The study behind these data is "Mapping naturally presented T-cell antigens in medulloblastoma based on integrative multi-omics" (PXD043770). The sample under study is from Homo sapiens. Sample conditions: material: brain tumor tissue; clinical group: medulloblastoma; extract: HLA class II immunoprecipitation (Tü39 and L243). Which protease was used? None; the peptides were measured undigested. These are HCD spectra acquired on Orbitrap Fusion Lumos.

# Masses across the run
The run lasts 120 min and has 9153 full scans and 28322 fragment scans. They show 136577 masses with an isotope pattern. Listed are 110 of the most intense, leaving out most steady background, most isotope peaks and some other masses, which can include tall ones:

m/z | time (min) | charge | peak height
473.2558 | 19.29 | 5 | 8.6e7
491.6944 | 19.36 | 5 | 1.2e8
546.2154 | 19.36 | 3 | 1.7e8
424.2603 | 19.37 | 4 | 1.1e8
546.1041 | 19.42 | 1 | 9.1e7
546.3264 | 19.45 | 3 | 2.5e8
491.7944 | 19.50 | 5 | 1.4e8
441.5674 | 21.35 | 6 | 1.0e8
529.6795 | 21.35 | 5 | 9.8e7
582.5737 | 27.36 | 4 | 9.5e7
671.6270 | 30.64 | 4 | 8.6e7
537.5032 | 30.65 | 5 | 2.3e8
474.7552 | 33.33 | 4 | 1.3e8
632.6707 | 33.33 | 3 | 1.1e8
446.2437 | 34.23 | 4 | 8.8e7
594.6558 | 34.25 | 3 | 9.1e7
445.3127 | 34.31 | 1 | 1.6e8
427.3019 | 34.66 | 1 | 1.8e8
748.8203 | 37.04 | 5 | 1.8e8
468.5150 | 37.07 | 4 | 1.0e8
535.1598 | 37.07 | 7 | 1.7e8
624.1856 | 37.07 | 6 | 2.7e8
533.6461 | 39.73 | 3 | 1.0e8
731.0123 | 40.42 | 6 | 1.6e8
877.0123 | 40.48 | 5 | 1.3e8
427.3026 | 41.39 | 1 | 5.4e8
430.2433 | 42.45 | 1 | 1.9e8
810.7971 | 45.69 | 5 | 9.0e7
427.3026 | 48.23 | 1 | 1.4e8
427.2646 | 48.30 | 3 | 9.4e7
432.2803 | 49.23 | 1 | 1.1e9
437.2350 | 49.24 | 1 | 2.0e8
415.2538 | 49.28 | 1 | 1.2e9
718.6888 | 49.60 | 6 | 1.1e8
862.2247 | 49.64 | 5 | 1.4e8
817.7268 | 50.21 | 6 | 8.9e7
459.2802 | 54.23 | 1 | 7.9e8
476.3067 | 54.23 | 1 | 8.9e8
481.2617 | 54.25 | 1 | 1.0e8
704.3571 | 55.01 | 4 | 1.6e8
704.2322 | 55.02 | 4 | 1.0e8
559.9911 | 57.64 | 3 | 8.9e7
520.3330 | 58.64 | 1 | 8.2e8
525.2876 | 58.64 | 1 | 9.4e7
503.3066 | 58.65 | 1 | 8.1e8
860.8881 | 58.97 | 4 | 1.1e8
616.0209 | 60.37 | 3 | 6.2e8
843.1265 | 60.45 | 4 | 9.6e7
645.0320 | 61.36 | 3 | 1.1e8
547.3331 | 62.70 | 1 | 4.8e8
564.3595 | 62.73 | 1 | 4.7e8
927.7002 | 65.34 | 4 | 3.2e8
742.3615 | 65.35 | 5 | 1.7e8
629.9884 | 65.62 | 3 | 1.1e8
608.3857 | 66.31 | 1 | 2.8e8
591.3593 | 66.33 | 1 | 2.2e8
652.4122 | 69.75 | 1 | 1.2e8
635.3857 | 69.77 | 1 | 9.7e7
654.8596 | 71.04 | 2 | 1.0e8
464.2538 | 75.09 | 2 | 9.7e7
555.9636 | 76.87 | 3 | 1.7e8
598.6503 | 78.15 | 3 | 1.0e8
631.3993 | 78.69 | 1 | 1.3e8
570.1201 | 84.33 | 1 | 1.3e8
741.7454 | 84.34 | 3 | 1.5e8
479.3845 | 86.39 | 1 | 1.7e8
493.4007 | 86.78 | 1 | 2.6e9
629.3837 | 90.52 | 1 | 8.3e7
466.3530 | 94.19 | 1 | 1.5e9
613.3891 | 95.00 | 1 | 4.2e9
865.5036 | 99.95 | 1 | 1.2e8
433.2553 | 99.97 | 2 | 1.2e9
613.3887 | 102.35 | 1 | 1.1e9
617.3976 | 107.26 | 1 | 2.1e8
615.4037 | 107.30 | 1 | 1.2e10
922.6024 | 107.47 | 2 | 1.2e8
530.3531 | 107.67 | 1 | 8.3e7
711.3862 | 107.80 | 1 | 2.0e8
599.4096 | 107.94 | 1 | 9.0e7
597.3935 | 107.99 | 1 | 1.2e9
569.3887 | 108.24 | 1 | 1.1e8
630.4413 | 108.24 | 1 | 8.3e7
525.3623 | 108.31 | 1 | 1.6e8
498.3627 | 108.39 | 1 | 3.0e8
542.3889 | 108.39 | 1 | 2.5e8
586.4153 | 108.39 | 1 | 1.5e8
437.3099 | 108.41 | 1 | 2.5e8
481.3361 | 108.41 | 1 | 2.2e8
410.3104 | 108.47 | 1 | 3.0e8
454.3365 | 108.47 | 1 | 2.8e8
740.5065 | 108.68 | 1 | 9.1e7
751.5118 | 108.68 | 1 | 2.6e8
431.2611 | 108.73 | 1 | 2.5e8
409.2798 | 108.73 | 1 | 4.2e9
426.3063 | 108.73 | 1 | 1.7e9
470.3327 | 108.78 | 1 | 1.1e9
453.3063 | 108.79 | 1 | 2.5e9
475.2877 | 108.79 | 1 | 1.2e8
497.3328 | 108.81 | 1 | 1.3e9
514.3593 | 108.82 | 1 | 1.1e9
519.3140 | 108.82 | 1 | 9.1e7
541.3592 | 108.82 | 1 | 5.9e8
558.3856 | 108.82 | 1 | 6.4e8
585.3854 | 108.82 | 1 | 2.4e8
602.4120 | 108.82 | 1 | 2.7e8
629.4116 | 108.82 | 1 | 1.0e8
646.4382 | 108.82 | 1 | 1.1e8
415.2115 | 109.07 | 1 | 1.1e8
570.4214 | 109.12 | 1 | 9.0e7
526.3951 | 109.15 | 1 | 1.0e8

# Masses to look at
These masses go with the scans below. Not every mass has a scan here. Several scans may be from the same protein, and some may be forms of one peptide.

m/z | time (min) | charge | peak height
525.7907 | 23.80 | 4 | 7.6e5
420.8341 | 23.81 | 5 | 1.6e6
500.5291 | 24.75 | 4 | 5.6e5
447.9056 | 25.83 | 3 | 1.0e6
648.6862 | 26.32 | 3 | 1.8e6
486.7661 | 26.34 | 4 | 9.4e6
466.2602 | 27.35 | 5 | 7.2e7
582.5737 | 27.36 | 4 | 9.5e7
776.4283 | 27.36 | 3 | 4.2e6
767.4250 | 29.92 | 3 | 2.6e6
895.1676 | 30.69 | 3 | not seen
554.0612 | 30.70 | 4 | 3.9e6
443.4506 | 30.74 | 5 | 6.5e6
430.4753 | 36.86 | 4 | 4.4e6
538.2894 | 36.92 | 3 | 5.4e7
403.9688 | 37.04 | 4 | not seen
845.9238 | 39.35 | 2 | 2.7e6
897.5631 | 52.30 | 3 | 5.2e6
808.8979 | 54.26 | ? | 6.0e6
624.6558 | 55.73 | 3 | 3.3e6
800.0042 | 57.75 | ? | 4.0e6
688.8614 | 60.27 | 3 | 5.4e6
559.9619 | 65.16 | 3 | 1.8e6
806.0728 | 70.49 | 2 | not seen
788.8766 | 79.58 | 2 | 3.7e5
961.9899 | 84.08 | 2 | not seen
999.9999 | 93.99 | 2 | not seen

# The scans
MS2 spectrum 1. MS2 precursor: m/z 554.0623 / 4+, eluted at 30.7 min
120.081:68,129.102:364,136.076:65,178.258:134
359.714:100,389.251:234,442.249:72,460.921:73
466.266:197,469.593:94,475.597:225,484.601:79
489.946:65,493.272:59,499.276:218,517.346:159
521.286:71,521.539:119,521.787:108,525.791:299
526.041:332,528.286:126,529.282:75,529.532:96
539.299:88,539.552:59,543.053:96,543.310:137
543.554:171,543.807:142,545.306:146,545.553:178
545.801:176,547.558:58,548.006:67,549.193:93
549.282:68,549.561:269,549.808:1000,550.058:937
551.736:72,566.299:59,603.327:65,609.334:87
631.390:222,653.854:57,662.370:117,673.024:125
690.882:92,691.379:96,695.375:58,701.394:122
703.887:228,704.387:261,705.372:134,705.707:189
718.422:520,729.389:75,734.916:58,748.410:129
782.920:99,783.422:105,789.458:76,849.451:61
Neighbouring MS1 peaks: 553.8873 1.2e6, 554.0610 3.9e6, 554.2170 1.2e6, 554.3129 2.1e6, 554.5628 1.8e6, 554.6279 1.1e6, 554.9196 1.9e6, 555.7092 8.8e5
Putative peptide: LTYRRRLSYNTASNKTRL, 90%
From: Large ribosomal subunit protein eL34 (RPL34, P49207)
Peak identities:
- imm. Y, 136.076
- y(6)²⁺, 359.714
- y(3), 389.251
- b(11)³⁺, 475.597
- b(12)³⁺, 499.276
- y(4), 517.346
- y(17)⁴⁺, 525.791
- y(17)⁴⁺ iso1, 526.041
- b(13)³⁺, 528.286
- p-H2O⁴⁺, 549.561
- p-NH3⁴⁺, 549.808
- p-NH3⁴⁺ iso1, 550.058
- b(14)³⁺, 566.299
- y(5), 631.390
- b(10)-NH3²⁺, 653.854
- b(10)²⁺, 662.370
- y(6)-NH3, 701.394
- b(11)-H2O²⁺, 703.887
- b(11)-H2O²⁺ iso1, 704.387
- y(6), 718.422
- b(12)²⁺, 748.410
- b(13)-H2O²⁺, 782.920
- b(13)-H2O²⁺ iso1, 783.422
- y(7), 789.458

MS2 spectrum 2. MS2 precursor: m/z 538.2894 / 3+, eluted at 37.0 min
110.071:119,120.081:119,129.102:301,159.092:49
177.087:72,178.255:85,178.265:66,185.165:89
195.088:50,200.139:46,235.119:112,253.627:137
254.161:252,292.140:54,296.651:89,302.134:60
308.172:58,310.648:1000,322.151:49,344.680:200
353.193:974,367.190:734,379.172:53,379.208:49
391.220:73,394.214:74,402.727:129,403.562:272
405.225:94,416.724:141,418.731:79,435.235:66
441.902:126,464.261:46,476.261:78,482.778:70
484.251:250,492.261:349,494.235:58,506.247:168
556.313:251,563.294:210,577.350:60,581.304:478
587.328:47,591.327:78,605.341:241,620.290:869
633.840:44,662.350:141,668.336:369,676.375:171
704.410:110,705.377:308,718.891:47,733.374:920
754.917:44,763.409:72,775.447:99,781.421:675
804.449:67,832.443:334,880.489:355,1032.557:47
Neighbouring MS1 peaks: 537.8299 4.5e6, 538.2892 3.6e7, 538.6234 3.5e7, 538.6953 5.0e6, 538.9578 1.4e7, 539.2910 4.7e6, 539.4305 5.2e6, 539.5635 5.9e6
Putative peptide: RPHDNIVISPHGIAS, 99%
From: Glia-derived nexin (SERPINE2, P07093)
Peak identities:
- imm. H, 110.071
- y(2), 177.087
- internal-HG, 195.088
- internal-PH, 235.119
- b(4)²⁺, 253.627
- b(2), 254.161
- internal-PHG, 292.140
- b(5)-NH3²⁺, 302.134
- internal-HGI, 308.172
- b(5)²⁺, 310.648
- internal-SPH, 322.151
- b(6)²⁺, 367.190
- internal-SPHG, 379.172
- internal-HGIA, 379.208
- b(3), 391.220
- internal-PHGI, 405.225
- b(7)²⁺, 416.724
- internal-ISPH, 435.235
- b(8)-H2O²⁺, 464.261
- internal-PHGIA, 476.261
- y(5), 484.251
- b(4), 506.247
- y(6)-H2O, 563.294
- y(6), 581.304
- b(5), 620.290
- b(11)²⁺, 633.840
- b(12)²⁺, 662.350
- y(7), 668.336
- a(6), 705.377
- b(13)²⁺, 718.891
- b(6), 733.374
- y(8)-H2O, 763.409
- y(8), 781.421
- a(7), 804.449
- b(7), 832.443
- y(9), 880.489
- b(9), 1032.557

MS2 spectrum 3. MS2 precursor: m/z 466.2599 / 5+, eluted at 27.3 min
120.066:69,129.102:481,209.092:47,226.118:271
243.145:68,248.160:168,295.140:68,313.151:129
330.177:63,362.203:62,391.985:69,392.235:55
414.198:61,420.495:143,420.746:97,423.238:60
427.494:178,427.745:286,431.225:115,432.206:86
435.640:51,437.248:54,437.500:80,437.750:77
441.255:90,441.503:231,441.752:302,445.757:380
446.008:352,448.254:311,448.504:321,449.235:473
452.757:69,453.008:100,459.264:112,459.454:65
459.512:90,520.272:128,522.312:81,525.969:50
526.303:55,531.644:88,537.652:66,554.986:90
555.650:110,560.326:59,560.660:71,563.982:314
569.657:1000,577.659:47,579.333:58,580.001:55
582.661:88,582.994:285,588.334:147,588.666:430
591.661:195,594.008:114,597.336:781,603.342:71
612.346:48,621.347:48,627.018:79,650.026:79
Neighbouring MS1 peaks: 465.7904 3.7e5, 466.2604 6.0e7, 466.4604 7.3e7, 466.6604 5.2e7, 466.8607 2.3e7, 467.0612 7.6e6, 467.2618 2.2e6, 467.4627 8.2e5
Putative peptide: VQRLTYRRRLSYNTASNKT, 90%
From: Large ribosomal subunit protein eL34 (RPL34, P49207)
Peak identities:
- y(1), 120.066
- y(2), 248.160
- internal-SNK, 330.177
- y(3), 362.203
- y(4)-H2O, 431.225
- y(4)-NH3, 432.206
- y(4), 449.235
- y(5), 520.272
- b(12)³⁺, 531.644
- b(13)³⁺, 569.657
- b(14)³⁺, 603.342
- b(15)³⁺, 627.018

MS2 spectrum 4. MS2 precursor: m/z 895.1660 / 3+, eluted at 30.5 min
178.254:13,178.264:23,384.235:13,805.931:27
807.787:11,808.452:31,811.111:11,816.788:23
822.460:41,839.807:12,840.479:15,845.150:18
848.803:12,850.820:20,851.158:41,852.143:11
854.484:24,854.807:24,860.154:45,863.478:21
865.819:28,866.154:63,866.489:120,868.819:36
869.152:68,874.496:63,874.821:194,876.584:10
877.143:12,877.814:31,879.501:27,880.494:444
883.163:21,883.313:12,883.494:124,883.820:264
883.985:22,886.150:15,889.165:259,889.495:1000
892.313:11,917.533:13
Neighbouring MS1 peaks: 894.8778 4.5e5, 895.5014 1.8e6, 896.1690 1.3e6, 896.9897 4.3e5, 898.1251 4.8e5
Putative peptide: VQRLTYRRRLSYNTASNKTRLS, 60% / another sequence or form, 40%
From: Large ribosomal subunit protein eL34 (RPL34, P49207), if the peptide is right
Peak identities:
- b(3), 384.235
- y(14)²⁺, 805.931
- y(15)²⁺, 883.985
- p-H2O³⁺, 889.165
- p-NH3³⁺, 889.495
- b(7), 917.533

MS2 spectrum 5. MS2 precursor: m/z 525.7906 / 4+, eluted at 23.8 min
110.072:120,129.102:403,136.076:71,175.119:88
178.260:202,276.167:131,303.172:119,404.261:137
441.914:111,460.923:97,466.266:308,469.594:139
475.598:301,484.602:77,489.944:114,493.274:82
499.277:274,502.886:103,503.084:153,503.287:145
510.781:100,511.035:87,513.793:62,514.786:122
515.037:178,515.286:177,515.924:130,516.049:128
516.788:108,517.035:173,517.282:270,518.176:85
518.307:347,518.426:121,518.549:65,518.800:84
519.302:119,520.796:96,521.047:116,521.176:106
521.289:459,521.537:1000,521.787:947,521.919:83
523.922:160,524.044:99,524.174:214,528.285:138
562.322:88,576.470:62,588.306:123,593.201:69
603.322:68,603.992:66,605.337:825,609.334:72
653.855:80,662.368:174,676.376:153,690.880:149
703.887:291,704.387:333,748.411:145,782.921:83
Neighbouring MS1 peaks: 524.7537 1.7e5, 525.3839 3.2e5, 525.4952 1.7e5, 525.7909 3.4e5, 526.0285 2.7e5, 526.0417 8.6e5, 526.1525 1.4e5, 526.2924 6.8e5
Relative to scan 1, the neutral mass is about 113.09 Da lighter. Shared peaks include scan 1's b(10)²⁺, b(11)³⁺, b(12)²⁺, b(12)³⁺ and b(13)³⁺. Moved by the same mass, divided by the ion's charge: that scan's y(3) to 276.167 (y(2) here), y(4) to 404.261 (y(3) here), y(5) to 518.307 (y(4) here), y(6) to 605.337 (y(5) here), y(6)²⁺ to 303.172 (y(5)²⁺ here).
Putative peptide: LTYRRRLSYNTASNKTR, 90%
From: Large ribosomal subunit protein eL34 (RPL34, P49207)
Peak identities:
- imm. Y, 136.076
- y(1), 175.119
- y(2), 276.167
- y(5)²⁺, 303.172
- y(3), 404.261
- b(10)³⁺, 441.914
- b(11)³⁺, 475.598
- b(12)³⁺, 499.277
- b(4)-NH3, 517.282
- y(4), 518.307
- p-H2O⁴⁺, 521.289
- p-NH3⁴⁺, 521.537
- p-NH3⁴⁺ iso1, 521.787
- b(13)³⁺, 528.285
- y(5)-NH3, 588.306
- y(5), 605.337
- b(10)-NH3²⁺, 653.855
- b(10)²⁺, 662.368
- y(6), 676.376
- b(11)-H2O²⁺, 703.887
- b(11)-H2O²⁺ iso1, 704.387
- b(12)²⁺, 748.411
- b(13)-H2O²⁺, 782.921

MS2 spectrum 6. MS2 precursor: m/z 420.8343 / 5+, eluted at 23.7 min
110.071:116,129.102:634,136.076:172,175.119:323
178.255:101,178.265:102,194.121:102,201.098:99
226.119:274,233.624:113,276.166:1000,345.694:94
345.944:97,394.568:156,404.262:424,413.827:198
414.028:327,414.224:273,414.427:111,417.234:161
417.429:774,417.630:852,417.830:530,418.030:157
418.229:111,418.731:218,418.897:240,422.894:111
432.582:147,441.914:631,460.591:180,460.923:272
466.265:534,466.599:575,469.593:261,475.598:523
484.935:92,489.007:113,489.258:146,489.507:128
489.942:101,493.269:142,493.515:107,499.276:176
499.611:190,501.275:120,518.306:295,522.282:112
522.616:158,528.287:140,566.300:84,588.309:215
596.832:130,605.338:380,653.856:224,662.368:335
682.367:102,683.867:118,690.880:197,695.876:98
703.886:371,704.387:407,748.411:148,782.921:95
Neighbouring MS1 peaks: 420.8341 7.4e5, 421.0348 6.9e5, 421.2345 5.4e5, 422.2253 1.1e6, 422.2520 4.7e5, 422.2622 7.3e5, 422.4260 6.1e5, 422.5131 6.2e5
The same neutral mass as scan 5, in a different charge state and at about the same time. The peaks in common include scan 5's b(12)²⁺, b(12)³⁺, b(13)³⁺, y(1), y(2), y(3), y(4) and y(5).
Putative peptide: LTYRRRLSYNTASNKTR, 90%
From: Large ribosomal subunit protein eL34 (RPL34, P49207)
Peak identities:
- imm. Y, 136.076
- y(1), 175.119
- y(3)-NH3²⁺, 194.121
- y(2), 276.166
- y(3), 404.262
- p-H2O⁵⁺, 417.234
- p-NH3⁵⁺, 417.429
- p-NH3⁵⁺ iso1, 417.630
- p-NH3⁵⁺ iso2, 417.830
- p-NH3⁵⁺ iso3, 418.030
- b(10)³⁺, 441.914
- b(11)³⁺, 475.598
- b(12)³⁺, 499.276
- b(12)³⁺ iso1, 499.611
- y(4)-NH3, 501.275
- y(4), 518.306
- b(13)³⁺, 528.287
- b(14)³⁺, 566.300
- y(5)-NH3, 588.309
- b(9)-NH3²⁺, 596.832
- y(5), 605.338
- b(10)-NH3²⁺, 653.856
- b(10)²⁺, 662.368
- b(11)-H2O²⁺, 703.886
- b(11)-H2O²⁺ iso1, 704.387
- b(12)²⁺, 748.411
- b(13)-H2O²⁺, 782.921

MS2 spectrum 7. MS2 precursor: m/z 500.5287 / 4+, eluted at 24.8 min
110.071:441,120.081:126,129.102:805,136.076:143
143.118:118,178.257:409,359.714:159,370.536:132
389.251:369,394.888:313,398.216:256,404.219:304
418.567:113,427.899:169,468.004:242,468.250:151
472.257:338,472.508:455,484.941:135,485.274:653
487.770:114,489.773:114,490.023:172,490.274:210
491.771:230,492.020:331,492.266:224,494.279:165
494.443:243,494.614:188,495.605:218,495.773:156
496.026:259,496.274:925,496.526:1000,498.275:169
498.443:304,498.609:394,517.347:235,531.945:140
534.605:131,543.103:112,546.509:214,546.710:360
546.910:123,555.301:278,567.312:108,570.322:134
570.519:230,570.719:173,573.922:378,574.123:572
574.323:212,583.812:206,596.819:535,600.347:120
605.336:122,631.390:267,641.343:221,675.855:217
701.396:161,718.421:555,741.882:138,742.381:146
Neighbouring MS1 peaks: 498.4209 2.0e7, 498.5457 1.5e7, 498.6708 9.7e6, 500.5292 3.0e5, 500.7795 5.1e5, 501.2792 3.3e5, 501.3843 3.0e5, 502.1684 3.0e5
Against scan 1, the neutral mass is about 214.13 Da lighter. Shared peaks include scan 1's y(3), y(4), y(5), y(6) and y(6)²⁺. Moved by the same mass, divided by the ion's charge: that scan's b(10)²⁺ to 555.301 (b(8)²⁺ here), b(11)³⁺ to 404.219 (b(9)³⁺ here), b(12)²⁺ to 641.343 (b(10)²⁺ here), b(12)³⁺ to 427.899 (b(10)³⁺ here).
Putative peptide: YRRRLSYNTASNKTRL, 90%
From: Large ribosomal subunit protein eL34 (RPL34, P49207)
Peak identities:
- imm. Y, 136.076
- y(6)²⁺, 359.714
- b(8)³⁺, 370.536
- y(3), 389.251
- b(9)³⁺, 404.219
- b(10)³⁺, 427.899
- b(7)-NH3²⁺, 489.773
- p-H2O⁴⁺, 496.026
- p-NH3⁴⁺, 496.274
- p-NH3⁴⁺ iso1, 496.526
- b(7)²⁺, 498.275
- y(4), 517.347
- b(8)²⁺, 555.301
- b(9)-H2O²⁺, 596.819
- y(5), 631.390
- b(10)²⁺, 641.343
- b(11)-H2O²⁺, 675.855
- y(6)-NH3, 701.396
- y(6), 718.421
- b(12)²⁺, 741.882
- b(12)²⁺ iso1, 742.381

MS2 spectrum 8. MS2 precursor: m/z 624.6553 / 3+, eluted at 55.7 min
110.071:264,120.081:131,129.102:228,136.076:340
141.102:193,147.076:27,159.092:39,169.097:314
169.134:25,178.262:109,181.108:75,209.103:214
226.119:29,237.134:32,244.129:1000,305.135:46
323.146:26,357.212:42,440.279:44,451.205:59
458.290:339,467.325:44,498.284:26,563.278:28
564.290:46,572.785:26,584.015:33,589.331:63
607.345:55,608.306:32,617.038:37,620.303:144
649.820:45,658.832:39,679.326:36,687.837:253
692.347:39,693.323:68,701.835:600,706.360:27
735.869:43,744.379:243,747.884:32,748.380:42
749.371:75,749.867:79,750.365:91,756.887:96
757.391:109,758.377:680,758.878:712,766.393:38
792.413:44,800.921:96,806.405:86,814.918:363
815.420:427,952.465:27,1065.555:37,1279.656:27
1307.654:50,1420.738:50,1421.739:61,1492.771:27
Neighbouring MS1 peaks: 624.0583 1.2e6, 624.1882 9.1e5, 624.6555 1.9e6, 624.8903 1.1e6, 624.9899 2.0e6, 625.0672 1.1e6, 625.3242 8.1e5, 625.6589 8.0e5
Putative peptide: HANQLQNYRNYLLPAG, 99%
From: TP53-binding protein 1 (TP53BP1, Q12888)
Peak identities:
- imm. H, 110.071
- imm. Y, 136.076
- internal-PA-CO, 141.102
- y(2), 147.076
- internal-PA, 169.097
- a(2), 181.108
- b(2), 209.103
- y(3)-H2O, 226.119
- y(3), 244.129
- b(3)-H2O, 305.135
- b(3), 323.146
- y(4), 357.212
- b(4), 451.205
- b(9)²⁺, 563.278
- b(5), 564.290
- b(10)²⁺, 620.303
- b(6), 692.347
- b(11)-NH3²⁺, 693.323
- b(11)²⁺, 701.835
- b(12)-H2O²⁺, 749.371
- b(12)-NH3²⁺, 749.867
- b(12)-NH3²⁺ iso1, 750.365
- b(12)²⁺, 758.377
- b(12)²⁺ iso1, 758.878
- b(13)²⁺, 814.918
- b(13)²⁺ iso1, 815.420

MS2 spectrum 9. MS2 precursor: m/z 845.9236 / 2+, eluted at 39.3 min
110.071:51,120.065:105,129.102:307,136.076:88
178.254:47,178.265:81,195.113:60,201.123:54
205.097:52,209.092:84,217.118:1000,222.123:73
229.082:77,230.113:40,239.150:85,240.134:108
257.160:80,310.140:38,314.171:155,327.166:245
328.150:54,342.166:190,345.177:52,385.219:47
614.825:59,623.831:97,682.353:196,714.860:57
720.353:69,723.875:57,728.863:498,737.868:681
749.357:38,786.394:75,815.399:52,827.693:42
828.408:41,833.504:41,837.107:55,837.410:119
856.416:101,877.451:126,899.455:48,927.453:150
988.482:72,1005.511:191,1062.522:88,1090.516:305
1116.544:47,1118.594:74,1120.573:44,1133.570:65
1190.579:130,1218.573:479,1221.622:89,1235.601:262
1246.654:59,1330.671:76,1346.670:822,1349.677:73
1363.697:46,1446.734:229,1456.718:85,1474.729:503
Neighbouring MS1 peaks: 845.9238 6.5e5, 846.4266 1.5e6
Putative peptide: [Acetyl]-ADIQTERAYQKQPT, 99%
From: Small ribosomal subunit protein uS17 (RPS11, P62280)
Peak identities:
- y(1), 120.065
- imm. Y, 136.076
- y(2), 217.118
- b(2), 229.082
- internal-QT, 230.113
- internal-QK, 257.160
- a(3), 314.171
- y(3)-H2O, 327.166
- y(3)-NH3, 328.150
- b(3), 342.166
- y(3), 345.177
- internal-QKQ, 385.219
- b(12)-H2O²⁺, 728.863
- b(12)²⁺, 737.868
- b(13)²⁺, 786.394
- p-NH3²⁺, 837.410
- b(7), 856.416
- a(8), 899.455
- b(8), 927.453
- a(9), 1062.522
- b(9), 1090.516
- y(9), 1120.573
- a(10), 1190.579
- b(10), 1218.573
- y(10), 1221.622
- b(11), 1346.670
- y(11), 1349.677
- a(12), 1446.734
- b(12)-H2O, 1456.718
- b(12), 1474.729

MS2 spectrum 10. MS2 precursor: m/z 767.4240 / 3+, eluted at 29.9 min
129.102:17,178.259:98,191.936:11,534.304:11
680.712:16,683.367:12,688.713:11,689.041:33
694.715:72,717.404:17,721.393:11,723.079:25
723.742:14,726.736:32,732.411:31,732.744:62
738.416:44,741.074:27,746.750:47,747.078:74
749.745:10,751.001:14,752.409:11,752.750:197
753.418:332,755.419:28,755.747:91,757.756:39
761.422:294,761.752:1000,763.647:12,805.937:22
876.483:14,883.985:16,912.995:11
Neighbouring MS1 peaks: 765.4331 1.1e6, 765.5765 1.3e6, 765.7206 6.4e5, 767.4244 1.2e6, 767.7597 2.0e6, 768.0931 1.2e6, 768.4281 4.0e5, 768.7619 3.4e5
Putative peptide: LTYRRRLSYNTASNKTRLS, 60% / another sequence or form, 40%
From: Large ribosomal subunit protein eL34 (RPL34, P49207), if the peptide is right
Peak identities:
- b(4), 534.304
- p-H2O³⁺, 761.422
- p-NH3³⁺, 761.752
- y(14)²⁺, 805.937
- y(8), 876.483
- y(15)²⁺, 883.985
- b(15)²⁺, 912.995

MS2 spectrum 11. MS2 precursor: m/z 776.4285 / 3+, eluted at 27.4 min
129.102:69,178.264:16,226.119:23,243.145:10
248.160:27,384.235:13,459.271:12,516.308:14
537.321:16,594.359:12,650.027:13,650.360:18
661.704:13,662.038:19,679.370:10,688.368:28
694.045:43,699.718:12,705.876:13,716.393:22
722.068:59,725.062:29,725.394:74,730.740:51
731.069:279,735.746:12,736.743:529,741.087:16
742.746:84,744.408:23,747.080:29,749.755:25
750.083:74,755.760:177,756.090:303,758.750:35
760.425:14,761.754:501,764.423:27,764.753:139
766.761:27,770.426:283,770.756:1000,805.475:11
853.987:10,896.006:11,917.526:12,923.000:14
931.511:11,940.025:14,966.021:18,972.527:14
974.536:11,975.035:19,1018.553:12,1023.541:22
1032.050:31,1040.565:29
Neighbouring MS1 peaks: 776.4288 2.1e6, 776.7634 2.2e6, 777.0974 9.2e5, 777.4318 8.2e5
Putative peptide: VQRLTYRRRLSYNTASNKT, 90%
From: Large ribosomal subunit protein eL34 (RPL34, P49207)
Peak identities:
- y(2), 248.160
- b(3), 384.235
- b(7)²⁺, 459.271
- b(8)²⁺, 537.321
- y(12)²⁺, 705.876
- b(6)-NH3, 744.408
- p-H2O³⁺, 770.426
- p-NH3³⁺, 770.756
- b(13)²⁺, 853.987
- b(7), 917.526
- b(15)-NH3²⁺, 931.511
- b(15)²⁺, 940.025
- y(16)²⁺, 972.527
- b(16)-H2O²⁺, 974.536
- b(16)-NH3²⁺, 975.035
- b(17)-NH3²⁺, 1032.050
- b(17)²⁺, 1040.565

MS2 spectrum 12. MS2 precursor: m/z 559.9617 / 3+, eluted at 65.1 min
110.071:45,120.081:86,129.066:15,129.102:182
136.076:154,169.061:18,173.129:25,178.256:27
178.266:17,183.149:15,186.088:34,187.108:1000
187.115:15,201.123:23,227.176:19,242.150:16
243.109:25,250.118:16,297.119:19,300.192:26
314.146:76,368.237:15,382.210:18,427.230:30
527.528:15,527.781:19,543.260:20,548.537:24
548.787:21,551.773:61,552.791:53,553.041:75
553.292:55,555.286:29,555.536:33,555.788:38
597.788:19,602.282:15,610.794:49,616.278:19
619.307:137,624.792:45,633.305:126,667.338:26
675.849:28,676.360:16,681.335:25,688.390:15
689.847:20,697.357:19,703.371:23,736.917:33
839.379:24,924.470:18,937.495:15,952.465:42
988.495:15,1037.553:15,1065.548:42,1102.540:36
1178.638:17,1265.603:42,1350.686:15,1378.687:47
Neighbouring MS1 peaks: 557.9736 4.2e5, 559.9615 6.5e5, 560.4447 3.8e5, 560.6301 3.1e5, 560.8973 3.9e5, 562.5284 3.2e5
Putative peptide: ANQLQNYRNYLLPA, 99%
From: TP53-binding protein 1 (TP53BP1, Q12888)
Peak identities:
- imm. Y, 136.076
- b(2)-NH3, 169.061
- b(2), 186.088
- y(2), 187.108
- internal-LL, 227.176
- internal-QL, 242.150
- internal-NQ, 243.109
- b(3)-NH3, 297.119
- y(3), 300.192
- b(3), 314.146
- b(4), 427.230
- b(9)-NH3²⁺, 543.260
- b(9)²⁺, 551.773
- b(5), 555.286
- b(10)-NH3²⁺, 624.792
- b(10)²⁺, 633.305
- b(11)-NH3²⁺, 681.335
- b(11)²⁺, 689.847
- b(8), 988.495
- b(9), 1102.540
- b(10), 1265.603
- a(11), 1350.686
- b(11), 1378.687

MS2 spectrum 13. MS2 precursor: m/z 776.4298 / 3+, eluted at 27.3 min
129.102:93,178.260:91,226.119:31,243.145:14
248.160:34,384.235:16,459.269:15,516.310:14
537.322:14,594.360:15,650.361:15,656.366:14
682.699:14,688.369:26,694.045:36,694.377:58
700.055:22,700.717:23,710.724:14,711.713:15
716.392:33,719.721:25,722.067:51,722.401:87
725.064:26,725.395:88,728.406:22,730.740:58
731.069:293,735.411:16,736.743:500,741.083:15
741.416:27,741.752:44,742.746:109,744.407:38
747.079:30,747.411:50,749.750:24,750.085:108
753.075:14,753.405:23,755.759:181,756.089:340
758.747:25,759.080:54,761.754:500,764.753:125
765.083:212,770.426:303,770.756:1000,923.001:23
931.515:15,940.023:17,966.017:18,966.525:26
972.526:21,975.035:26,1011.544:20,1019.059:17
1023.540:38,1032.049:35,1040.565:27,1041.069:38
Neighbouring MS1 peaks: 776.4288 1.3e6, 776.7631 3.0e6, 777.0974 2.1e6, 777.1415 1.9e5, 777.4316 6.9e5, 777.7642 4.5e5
The same precursor as scan 11 and at about the same time. The peaks in common include scan 11's b(3), b(7)²⁺, b(8)²⁺, b(15)²⁺, b(17)²⁺, y(2) and y(16)²⁺.
Putative peptide: VQRLTYRRRLSYNTASNKT, 90%
From: Large ribosomal subunit protein eL34 (RPL34, P49207)
Peak identities:
- y(2), 248.160
- b(3), 384.235
- b(7)²⁺, 459.269
- b(8)²⁺, 537.322
- y(17)³⁺, 700.717
- b(6)-NH3, 744.407
- p-H2O³⁺, 770.426
- p-NH3³⁺, 770.756
- b(15)-NH3²⁺, 931.515
- b(15)²⁺, 940.023
- y(16)²⁺, 972.526
- b(16)-NH3²⁺, 975.035
- b(17)-NH3²⁺, 1032.049
- b(17)²⁺, 1040.565
- b(17)²⁺ iso1, 1041.069

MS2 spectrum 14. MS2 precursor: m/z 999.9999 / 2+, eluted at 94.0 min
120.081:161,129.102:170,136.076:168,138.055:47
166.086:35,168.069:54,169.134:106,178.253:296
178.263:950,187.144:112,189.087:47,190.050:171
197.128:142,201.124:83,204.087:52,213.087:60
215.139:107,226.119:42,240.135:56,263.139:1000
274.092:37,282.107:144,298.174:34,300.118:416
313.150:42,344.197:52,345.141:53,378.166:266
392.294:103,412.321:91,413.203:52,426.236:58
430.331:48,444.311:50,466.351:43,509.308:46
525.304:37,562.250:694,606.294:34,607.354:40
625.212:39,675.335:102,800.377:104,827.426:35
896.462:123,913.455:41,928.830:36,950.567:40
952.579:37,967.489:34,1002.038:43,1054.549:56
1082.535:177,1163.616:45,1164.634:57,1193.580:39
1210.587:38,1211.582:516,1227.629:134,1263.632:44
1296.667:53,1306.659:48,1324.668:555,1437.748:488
Putative peptide: SPQLVFSHWEIIPSDPF, 99%
From: Elongation factor-like GTPase 1 (EFL1, Q7Z2Z2)
Peak identities:
- imm. F, 120.081
- y(1), 166.086
- internal-DP, 213.087
- internal-PQ, 226.119
- y(2), 263.139
- internal-PSD-H2O, 282.107
- internal-IPS, 298.174
- internal-PSD, 300.118
- b(3), 313.150
- y(3), 378.166
- internal-IPSD, 413.203
- b(4), 426.236
- b(5), 525.304
- y(5), 562.250
- b(10)²⁺, 606.294
- y(6), 675.335
- b(8), 896.462
- a(9), 1054.549
- b(9), 1082.535
- b(10)-H2O, 1193.580
- b(10), 1211.582
- a(11), 1296.667
- b(11)-H2O, 1306.659
- b(11), 1324.668
- b(12), 1437.748

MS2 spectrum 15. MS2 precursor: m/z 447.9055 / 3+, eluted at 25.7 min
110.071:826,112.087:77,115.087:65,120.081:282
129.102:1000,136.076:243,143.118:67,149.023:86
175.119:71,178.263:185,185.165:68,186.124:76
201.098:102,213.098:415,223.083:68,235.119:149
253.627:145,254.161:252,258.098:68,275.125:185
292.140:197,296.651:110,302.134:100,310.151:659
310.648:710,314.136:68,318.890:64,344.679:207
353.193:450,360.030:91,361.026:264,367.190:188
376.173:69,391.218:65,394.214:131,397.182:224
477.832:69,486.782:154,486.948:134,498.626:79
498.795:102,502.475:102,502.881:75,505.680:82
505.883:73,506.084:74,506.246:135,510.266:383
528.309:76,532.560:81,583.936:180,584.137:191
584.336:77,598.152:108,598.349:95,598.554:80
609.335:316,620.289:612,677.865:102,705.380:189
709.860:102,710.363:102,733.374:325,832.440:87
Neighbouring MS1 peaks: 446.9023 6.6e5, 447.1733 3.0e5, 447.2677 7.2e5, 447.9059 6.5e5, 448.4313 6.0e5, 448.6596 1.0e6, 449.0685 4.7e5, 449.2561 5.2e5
Against scan 2, this peptide measures about 271.15 Da lighter. The peaks in common include scan 2's b(3), b(4), b(4)²⁺, b(5), b(5)²⁺, b(6), b(6)²⁺ and b(7). Shifted by that mass: scan 2's y(5) to 213.098 (y(2) here), y(6) to 310.151 (y(3) here), y(7) to 397.182 (y(4) here), y(8) to 510.266 (y(5) here), y(9) to 609.335 (y(6) here).
Putative peptide: RPHDNIVISPHG, 99%
From: Glia-derived nexin (SERPINE2, P07093)
Peak identities:
- imm. H, 110.071
- imm. R-NH3, 112.087
- y(2), 213.098
- internal-PH, 235.119
- b(4)²⁺, 253.627
- b(2), 254.161
- y(3)-H2O, 292.140
- b(5)-NH3²⁺, 302.134
- y(3), 310.151
- b(5)²⁺, 310.648
- b(6)²⁺, 367.190
- b(3), 391.218
- y(4), 397.182
- b(4), 506.246
- y(5), 510.266
- y(6), 609.335
- b(5), 620.289
- a(6), 705.380
- b(6), 733.374
- b(7), 832.440

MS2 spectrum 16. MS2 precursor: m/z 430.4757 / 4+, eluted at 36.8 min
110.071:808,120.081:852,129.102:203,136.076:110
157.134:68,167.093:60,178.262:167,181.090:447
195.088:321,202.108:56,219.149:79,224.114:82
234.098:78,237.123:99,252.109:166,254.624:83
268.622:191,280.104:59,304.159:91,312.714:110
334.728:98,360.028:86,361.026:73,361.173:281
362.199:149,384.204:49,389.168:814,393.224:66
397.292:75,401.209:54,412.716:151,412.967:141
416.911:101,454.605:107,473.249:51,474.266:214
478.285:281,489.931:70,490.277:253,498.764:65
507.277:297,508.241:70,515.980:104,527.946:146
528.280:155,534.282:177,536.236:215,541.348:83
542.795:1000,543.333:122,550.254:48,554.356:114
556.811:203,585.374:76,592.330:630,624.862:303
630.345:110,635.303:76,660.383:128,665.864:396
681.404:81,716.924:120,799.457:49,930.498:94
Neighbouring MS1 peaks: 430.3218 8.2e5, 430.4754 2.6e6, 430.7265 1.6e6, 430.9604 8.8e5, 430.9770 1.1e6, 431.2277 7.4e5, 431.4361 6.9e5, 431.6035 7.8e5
Putative peptide: HGGHFVHMRGLPFRA, 99%
From: Heterogeneous nuclear ribonucleoprotein H3 (HNRNPH3, P31942)
Peak identities:
- imm. H, 110.071
- imm. F, 120.081
- a(2), 167.093
- b(2), 195.088
- a(3), 224.114
- b(3)-H2O, 234.098
- b(3), 252.109
- b(5)²⁺, 268.622
- a(4), 361.173
- y(9)³⁺, 362.199
- internal-HFV, 384.204
- b(4), 389.168
- y(3), 393.224
- y(4)-NH3, 473.249
- y(8)²⁺, 474.266
- y(12)³⁺, 489.931
- y(4), 490.277
- a(5), 508.241
- y(14)³⁺, 527.946
- y(14)³⁺ iso1, 528.280
- y(9)-NH3²⁺, 534.282
- b(5), 536.236
- y(9)²⁺, 542.795
- b(10)-NH3²⁺, 550.254
- y(10)²⁺, 592.330
- b(6), 635.303
- y(6), 660.383
- y(11)²⁺, 665.864
- y(7)-NH3, 799.457
- y(8)-NH3, 930.498

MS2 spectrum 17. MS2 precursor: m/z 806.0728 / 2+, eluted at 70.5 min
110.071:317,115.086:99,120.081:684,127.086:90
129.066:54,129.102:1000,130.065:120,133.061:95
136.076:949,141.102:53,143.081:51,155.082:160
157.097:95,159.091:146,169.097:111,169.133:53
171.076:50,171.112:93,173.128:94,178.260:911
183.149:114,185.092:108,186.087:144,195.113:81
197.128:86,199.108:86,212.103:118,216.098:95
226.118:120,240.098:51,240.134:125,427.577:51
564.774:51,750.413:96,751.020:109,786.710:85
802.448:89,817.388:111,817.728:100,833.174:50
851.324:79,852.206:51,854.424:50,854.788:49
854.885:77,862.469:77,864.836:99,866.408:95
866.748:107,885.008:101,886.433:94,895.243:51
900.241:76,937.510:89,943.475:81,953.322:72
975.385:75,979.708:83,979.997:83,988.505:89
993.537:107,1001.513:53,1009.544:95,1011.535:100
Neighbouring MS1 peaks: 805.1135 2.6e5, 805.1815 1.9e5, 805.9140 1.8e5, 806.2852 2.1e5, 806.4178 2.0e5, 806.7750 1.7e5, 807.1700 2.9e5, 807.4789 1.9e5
Putative peptide: no reliable match

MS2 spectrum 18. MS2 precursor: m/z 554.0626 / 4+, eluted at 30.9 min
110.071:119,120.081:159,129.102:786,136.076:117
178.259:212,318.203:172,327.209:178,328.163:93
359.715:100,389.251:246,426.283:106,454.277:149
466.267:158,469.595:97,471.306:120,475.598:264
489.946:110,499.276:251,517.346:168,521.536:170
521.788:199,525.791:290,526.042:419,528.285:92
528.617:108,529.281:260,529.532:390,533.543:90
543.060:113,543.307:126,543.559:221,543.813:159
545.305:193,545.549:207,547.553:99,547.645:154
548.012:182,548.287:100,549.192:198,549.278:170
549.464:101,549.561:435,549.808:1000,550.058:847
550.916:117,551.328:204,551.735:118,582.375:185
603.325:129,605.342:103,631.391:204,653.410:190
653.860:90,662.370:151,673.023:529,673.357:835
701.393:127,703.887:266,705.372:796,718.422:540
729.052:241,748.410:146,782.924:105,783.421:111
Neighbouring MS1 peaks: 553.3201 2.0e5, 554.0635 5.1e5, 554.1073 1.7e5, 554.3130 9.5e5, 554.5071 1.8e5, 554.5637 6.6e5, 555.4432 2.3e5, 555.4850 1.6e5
Same precursor as scan 1 and at about the same time. Shared peaks include that scan's b(12)³⁺, b(13)³⁺, y(3), y(4), y(5), y(6), y(6)²⁺ and y(17)⁴⁺.
Putative peptide: LTYRRRLSYNTASNKTRL, 90%
From: Large ribosomal subunit protein eL34 (RPL34, P49207)
Peak identities:
- imm. Y, 136.076
- y(6)²⁺, 359.715
- y(3), 389.251
- b(11)³⁺, 475.598
- b(12)³⁺, 499.276
- y(4), 517.346
- y(17)⁴⁺, 525.791
- y(17)⁴⁺ iso1, 526.042
- b(13)³⁺, 528.285
- b(13)³⁺ iso1, 528.617
- p-H2O⁴⁺, 549.561
- p-NH3⁴⁺, 549.808
- p-NH3⁴⁺ iso1, 550.058
- b(9)²⁺, 605.342
- y(5), 631.391
- b(10)-NH3²⁺, 653.860
- b(10)²⁺, 662.370
- y(6)-NH3, 701.393
- b(11)-H2O²⁺, 703.887
- y(6), 718.422
- b(12)²⁺, 748.410
- b(13)-H2O²⁺, 782.924
- b(13)-NH3²⁺, 783.421

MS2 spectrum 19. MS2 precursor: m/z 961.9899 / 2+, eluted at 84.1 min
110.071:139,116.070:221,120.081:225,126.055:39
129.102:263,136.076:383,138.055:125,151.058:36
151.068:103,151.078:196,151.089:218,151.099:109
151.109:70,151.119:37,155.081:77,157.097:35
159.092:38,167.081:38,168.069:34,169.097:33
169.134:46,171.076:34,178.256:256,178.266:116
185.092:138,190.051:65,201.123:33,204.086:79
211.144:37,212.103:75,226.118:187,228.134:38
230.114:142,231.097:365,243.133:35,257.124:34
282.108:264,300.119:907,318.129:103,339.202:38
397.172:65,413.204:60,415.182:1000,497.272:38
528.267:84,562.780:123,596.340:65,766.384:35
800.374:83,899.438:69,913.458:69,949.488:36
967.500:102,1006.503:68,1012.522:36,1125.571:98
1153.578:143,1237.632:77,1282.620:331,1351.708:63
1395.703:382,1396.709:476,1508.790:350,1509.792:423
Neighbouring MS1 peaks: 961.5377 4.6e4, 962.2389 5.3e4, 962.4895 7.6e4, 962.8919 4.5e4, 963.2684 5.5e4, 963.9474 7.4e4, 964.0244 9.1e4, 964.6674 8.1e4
Putative peptide: ASPQLVFSHWEIIPSDP, 99%
From: Elongation factor-like GTPase 1 (EFL1, Q7Z2Z2)
Peak identities:
- imm. H, 110.071
- y(1), 116.070
- imm. F, 120.081
- internal-SP-CO, 157.097
- imm. W, 159.092
- internal-SP-H2O, 167.081
- internal-SP, 185.092
- internal-IP, 211.144
- internal-PQ, 226.118
- a(3), 228.134
- y(2), 231.097
- internal-EI, 243.133
- y(3)-H2O, 300.119
- y(3), 318.129
- internal-PQL, 339.202
- y(4)-H2O, 397.172
- internal-IPSD, 413.204
- y(4), 415.182
- b(5), 497.272
- y(5), 528.267
- b(6), 596.340
- b(9)-H2O, 949.488
- b(9), 967.500
- b(10), 1153.578
- b(11), 1282.620
- b(12), 1395.703
- b(12) iso1, 1396.709
- b(13), 1508.790
- b(13) iso1, 1509.792

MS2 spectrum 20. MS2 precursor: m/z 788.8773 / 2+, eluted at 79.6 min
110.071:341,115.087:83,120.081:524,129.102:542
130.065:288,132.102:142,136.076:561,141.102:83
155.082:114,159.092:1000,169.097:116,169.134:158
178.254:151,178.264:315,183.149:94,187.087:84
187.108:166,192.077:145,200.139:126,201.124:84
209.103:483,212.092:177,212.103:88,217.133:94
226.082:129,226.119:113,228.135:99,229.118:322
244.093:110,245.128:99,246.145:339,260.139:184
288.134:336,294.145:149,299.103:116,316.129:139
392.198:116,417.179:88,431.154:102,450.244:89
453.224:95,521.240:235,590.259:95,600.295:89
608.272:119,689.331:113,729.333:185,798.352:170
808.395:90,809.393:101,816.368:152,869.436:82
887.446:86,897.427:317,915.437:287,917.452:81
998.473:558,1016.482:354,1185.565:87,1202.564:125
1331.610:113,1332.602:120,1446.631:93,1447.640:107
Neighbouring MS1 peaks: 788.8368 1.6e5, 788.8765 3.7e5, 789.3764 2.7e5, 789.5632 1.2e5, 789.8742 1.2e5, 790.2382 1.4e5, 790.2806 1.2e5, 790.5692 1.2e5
Putative peptide: AHPFFESVTWENL, 99%
From: 3-phosphoinositide-dependent protein kinase 1 (PDPK1, O15530) (or a close relative)
Peak identities:
- imm. H, 110.071
- imm. F, 120.081
- y(1), 132.102
- imm. W, 159.092
- internal-SV-H2O, 169.097
- internal-SV, 187.108
- internal-VT, 201.124
- b(2), 209.103
- internal-PF-CO, 217.133
- internal-EN-H2O, 226.082
- y(2)-H2O, 228.135
- y(2)-NH3, 229.118
- internal-EN, 244.093
- internal-PF, 245.128
- y(2), 246.145
- internal-TW-CO, 260.139
- internal-TW, 288.134
- internal-WE, 316.129
- internal-PFF, 392.198
- internal-TWE, 417.179
- b(4), 453.224
- internal-PFFE, 521.240
- b(5), 600.295
- internal-PFFES, 608.272
- b(6), 729.333
- b(7)-H2O, 798.352
- b(7), 816.368
- a(8), 887.446
- b(8)-H2O, 897.427
- b(8), 915.437
- b(9)-H2O, 998.473
- b(9), 1016.482
- b(10), 1202.564
- b(11), 1331.610
- b(11) iso1, 1332.602

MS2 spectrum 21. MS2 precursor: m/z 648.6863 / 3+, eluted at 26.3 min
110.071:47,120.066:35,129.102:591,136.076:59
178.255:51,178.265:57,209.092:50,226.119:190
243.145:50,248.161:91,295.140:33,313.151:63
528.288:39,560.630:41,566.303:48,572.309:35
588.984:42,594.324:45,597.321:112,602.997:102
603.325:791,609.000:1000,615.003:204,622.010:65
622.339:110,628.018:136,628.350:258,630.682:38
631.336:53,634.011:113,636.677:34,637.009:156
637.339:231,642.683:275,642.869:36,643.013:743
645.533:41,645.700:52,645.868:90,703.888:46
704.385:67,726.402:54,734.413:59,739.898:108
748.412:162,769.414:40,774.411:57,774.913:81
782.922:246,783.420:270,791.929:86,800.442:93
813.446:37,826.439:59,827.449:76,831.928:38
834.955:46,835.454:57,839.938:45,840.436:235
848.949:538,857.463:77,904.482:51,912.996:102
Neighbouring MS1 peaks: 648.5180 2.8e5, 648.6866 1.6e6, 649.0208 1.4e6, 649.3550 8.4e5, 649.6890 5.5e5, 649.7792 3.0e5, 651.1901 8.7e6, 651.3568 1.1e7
Relative to scan 5, the neutral mass is about 156.10 Da lighter. Recurring here: that scan's b(12)²⁺. Shifted by that mass: that scan's y(2) to 120.066 (y(1) here), y(3) to 248.161 (y(2) here).
Putative peptide: LTYRRRLSYNTASNKT, 90%
From: Large ribosomal subunit protein eL34 (RPL34, P49207)
Peak identities:
- y(1), 120.066
- imm. Y, 136.076
- y(2), 248.161
- p-H2O³⁺, 642.683
- p-NH3³⁺, 643.013
- b(11)-H2O²⁺, 703.888
- b(11)-NH3²⁺, 704.385
- b(12)-NH3²⁺, 739.898
- b(12)²⁺, 748.412
- b(13)-H2O²⁺, 782.922
- b(13)-NH3²⁺, 783.420
- b(13)²⁺, 791.929
- b(14)-H2O²⁺, 839.938
- b(14)-NH3²⁺, 840.436
- b(14)²⁺, 848.949
- b(15)-NH3²⁺, 904.482
- b(15)²⁺, 912.996

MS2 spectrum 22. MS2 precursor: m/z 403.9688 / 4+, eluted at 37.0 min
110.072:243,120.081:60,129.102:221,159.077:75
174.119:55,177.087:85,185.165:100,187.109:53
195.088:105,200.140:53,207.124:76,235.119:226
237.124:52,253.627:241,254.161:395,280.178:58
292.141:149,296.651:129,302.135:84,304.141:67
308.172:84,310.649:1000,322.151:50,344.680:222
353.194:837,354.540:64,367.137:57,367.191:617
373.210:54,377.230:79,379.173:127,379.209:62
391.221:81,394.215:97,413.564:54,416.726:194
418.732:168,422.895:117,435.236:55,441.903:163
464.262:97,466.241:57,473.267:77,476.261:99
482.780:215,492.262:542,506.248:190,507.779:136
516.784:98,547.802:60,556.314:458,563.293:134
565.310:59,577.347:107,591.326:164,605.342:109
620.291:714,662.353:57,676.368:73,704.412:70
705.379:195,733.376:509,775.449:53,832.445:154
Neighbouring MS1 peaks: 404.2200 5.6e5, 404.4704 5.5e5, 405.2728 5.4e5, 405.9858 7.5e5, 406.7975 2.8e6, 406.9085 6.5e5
The same neutral mass as scan 2, in a different charge state and at about the same time. Shared peaks include scan 2's b(5), b(5)²⁺, b(6), b(6)²⁺, b(7), b(7)²⁺, b(12)²⁺ and y(2).
Putative peptide: RPHDNIVISPHGIAS, 99%
From: Glia-derived nexin (SERPINE2, P07093)
Peak identities:
- imm. H, 110.072
- y(2)-H2O, 159.077
- y(2), 177.087
- b(3)-H2O²⁺, 187.109
- internal-HG, 195.088
- internal-PH-CO, 207.124
- internal-PH, 235.119
- b(4)²⁺, 253.627
- b(2), 254.161
- internal-PHG, 292.141
- b(5)-NH3²⁺, 302.135
- internal-SPH-H2O, 304.141
- internal-HGI, 308.172
- b(5)²⁺, 310.649
- internal-SPH, 322.151
- internal-HDN, 367.137
- b(6)²⁺, 367.191
- b(3)-H2O, 373.210
- internal-SPHG, 379.173
- internal-HGIA, 379.209
- b(3), 391.221
- b(7)²⁺, 416.726
- b(11)³⁺, 422.895
- internal-ISPH, 435.236
- b(12)³⁺, 441.903
- b(8)-H2O²⁺, 464.262
- y(5)-H2O, 466.241
- b(8)²⁺, 473.267
- internal-PHGIA, 476.261
- b(4), 506.248
- b(9)-H2O²⁺, 507.779
- b(9)²⁺, 516.784
- y(6)-H2O, 563.293
- b(10)²⁺, 565.310
- b(5), 620.291
- b(12)²⁺, 662.353
- a(6), 705.379
- b(6), 733.376
- b(7), 832.445

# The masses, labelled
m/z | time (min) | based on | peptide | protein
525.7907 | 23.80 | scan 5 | LTYRRRLSYNTASNKTR | RPL34
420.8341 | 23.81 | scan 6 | LTYRRRLSYNTASNKTR | RPL34
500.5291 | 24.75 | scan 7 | YRRRLSYNTASNKTRL | RPL34
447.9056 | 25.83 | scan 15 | RPHDNIVISPHG | SERPINE2
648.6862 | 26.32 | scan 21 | LTYRRRLSYNTASNKT | RPL34
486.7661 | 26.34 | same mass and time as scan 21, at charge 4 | LTYRRRLSYNTASNKT | RPL34
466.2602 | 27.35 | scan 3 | VQRLTYRRRLSYNTASNKT | RPL34
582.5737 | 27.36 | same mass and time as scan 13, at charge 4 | VQRLTYRRRLSYNTASNKT | RPL34
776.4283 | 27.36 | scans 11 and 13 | VQRLTYRRRLSYNTASNKT | RPL34
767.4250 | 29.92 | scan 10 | LTYRRRLSYNTASNKTRLS (uncertain) | RPL34, if the peptide is right
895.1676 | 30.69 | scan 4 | VQRLTYRRRLSYNTASNKTRLS (uncertain) | RPL34, if the peptide is right
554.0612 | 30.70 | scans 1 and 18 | LTYRRRLSYNTASNKTRL | RPL34
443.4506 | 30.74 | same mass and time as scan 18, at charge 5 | LTYRRRLSYNTASNKTRL | RPL34
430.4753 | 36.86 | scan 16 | HGGHFVHMRGLPFRA | HNRNPH3
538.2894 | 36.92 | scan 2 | RPHDNIVISPHGIAS | SERPINE2
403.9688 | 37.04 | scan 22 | RPHDNIVISPHGIAS | SERPINE2
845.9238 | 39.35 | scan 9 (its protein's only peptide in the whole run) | [Acetyl]-ADIQTERAYQKQPT | RPS11 (rests on one peptide)
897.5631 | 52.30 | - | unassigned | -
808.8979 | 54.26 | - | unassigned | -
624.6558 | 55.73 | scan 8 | HANQLQNYRNYLLPAG | TP53BP1
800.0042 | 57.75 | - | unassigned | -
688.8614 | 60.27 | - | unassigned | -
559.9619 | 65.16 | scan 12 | ANQLQNYRNYLLPA | TP53BP1
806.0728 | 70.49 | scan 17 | unassigned | -
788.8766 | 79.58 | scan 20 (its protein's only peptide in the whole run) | AHPFFESVTWENL | PDPK1 (or a close relative) (rests on one peptide)
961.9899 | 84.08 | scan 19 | ASPQLVFSHWEIIPSDP | EFL1
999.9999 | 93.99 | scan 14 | SPQLVFSHWEIIPSDPF | EFL1

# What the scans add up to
- Scans 1, 3, 5, 6, 7, 11, 13, 18 and 21: 5 peptides of Large ribosomal subunit protein eL34 (RPL34, P49207). These scans cover residues 2-22 of its 117 residues. Scans 4 and 10 may belong here too.
- Scans 2, 15 and 22: 2 peptides of Glia-derived nexin (SERPINE2, P07093). These scans cover residues 46-60 of its 398 residues.
- Scans 8 and 12: 2 peptides of TP53-binding protein 1 (TP53BP1, Q12888). These scans cover residues 1836-1851 of its 1972 residues.
- Scans 14 and 19: 2 peptides of Elongation factor-like GTPase 1 (EFL1, Q7Z2Z2). These scans cover residues 1048-1065 of its 1120 residues.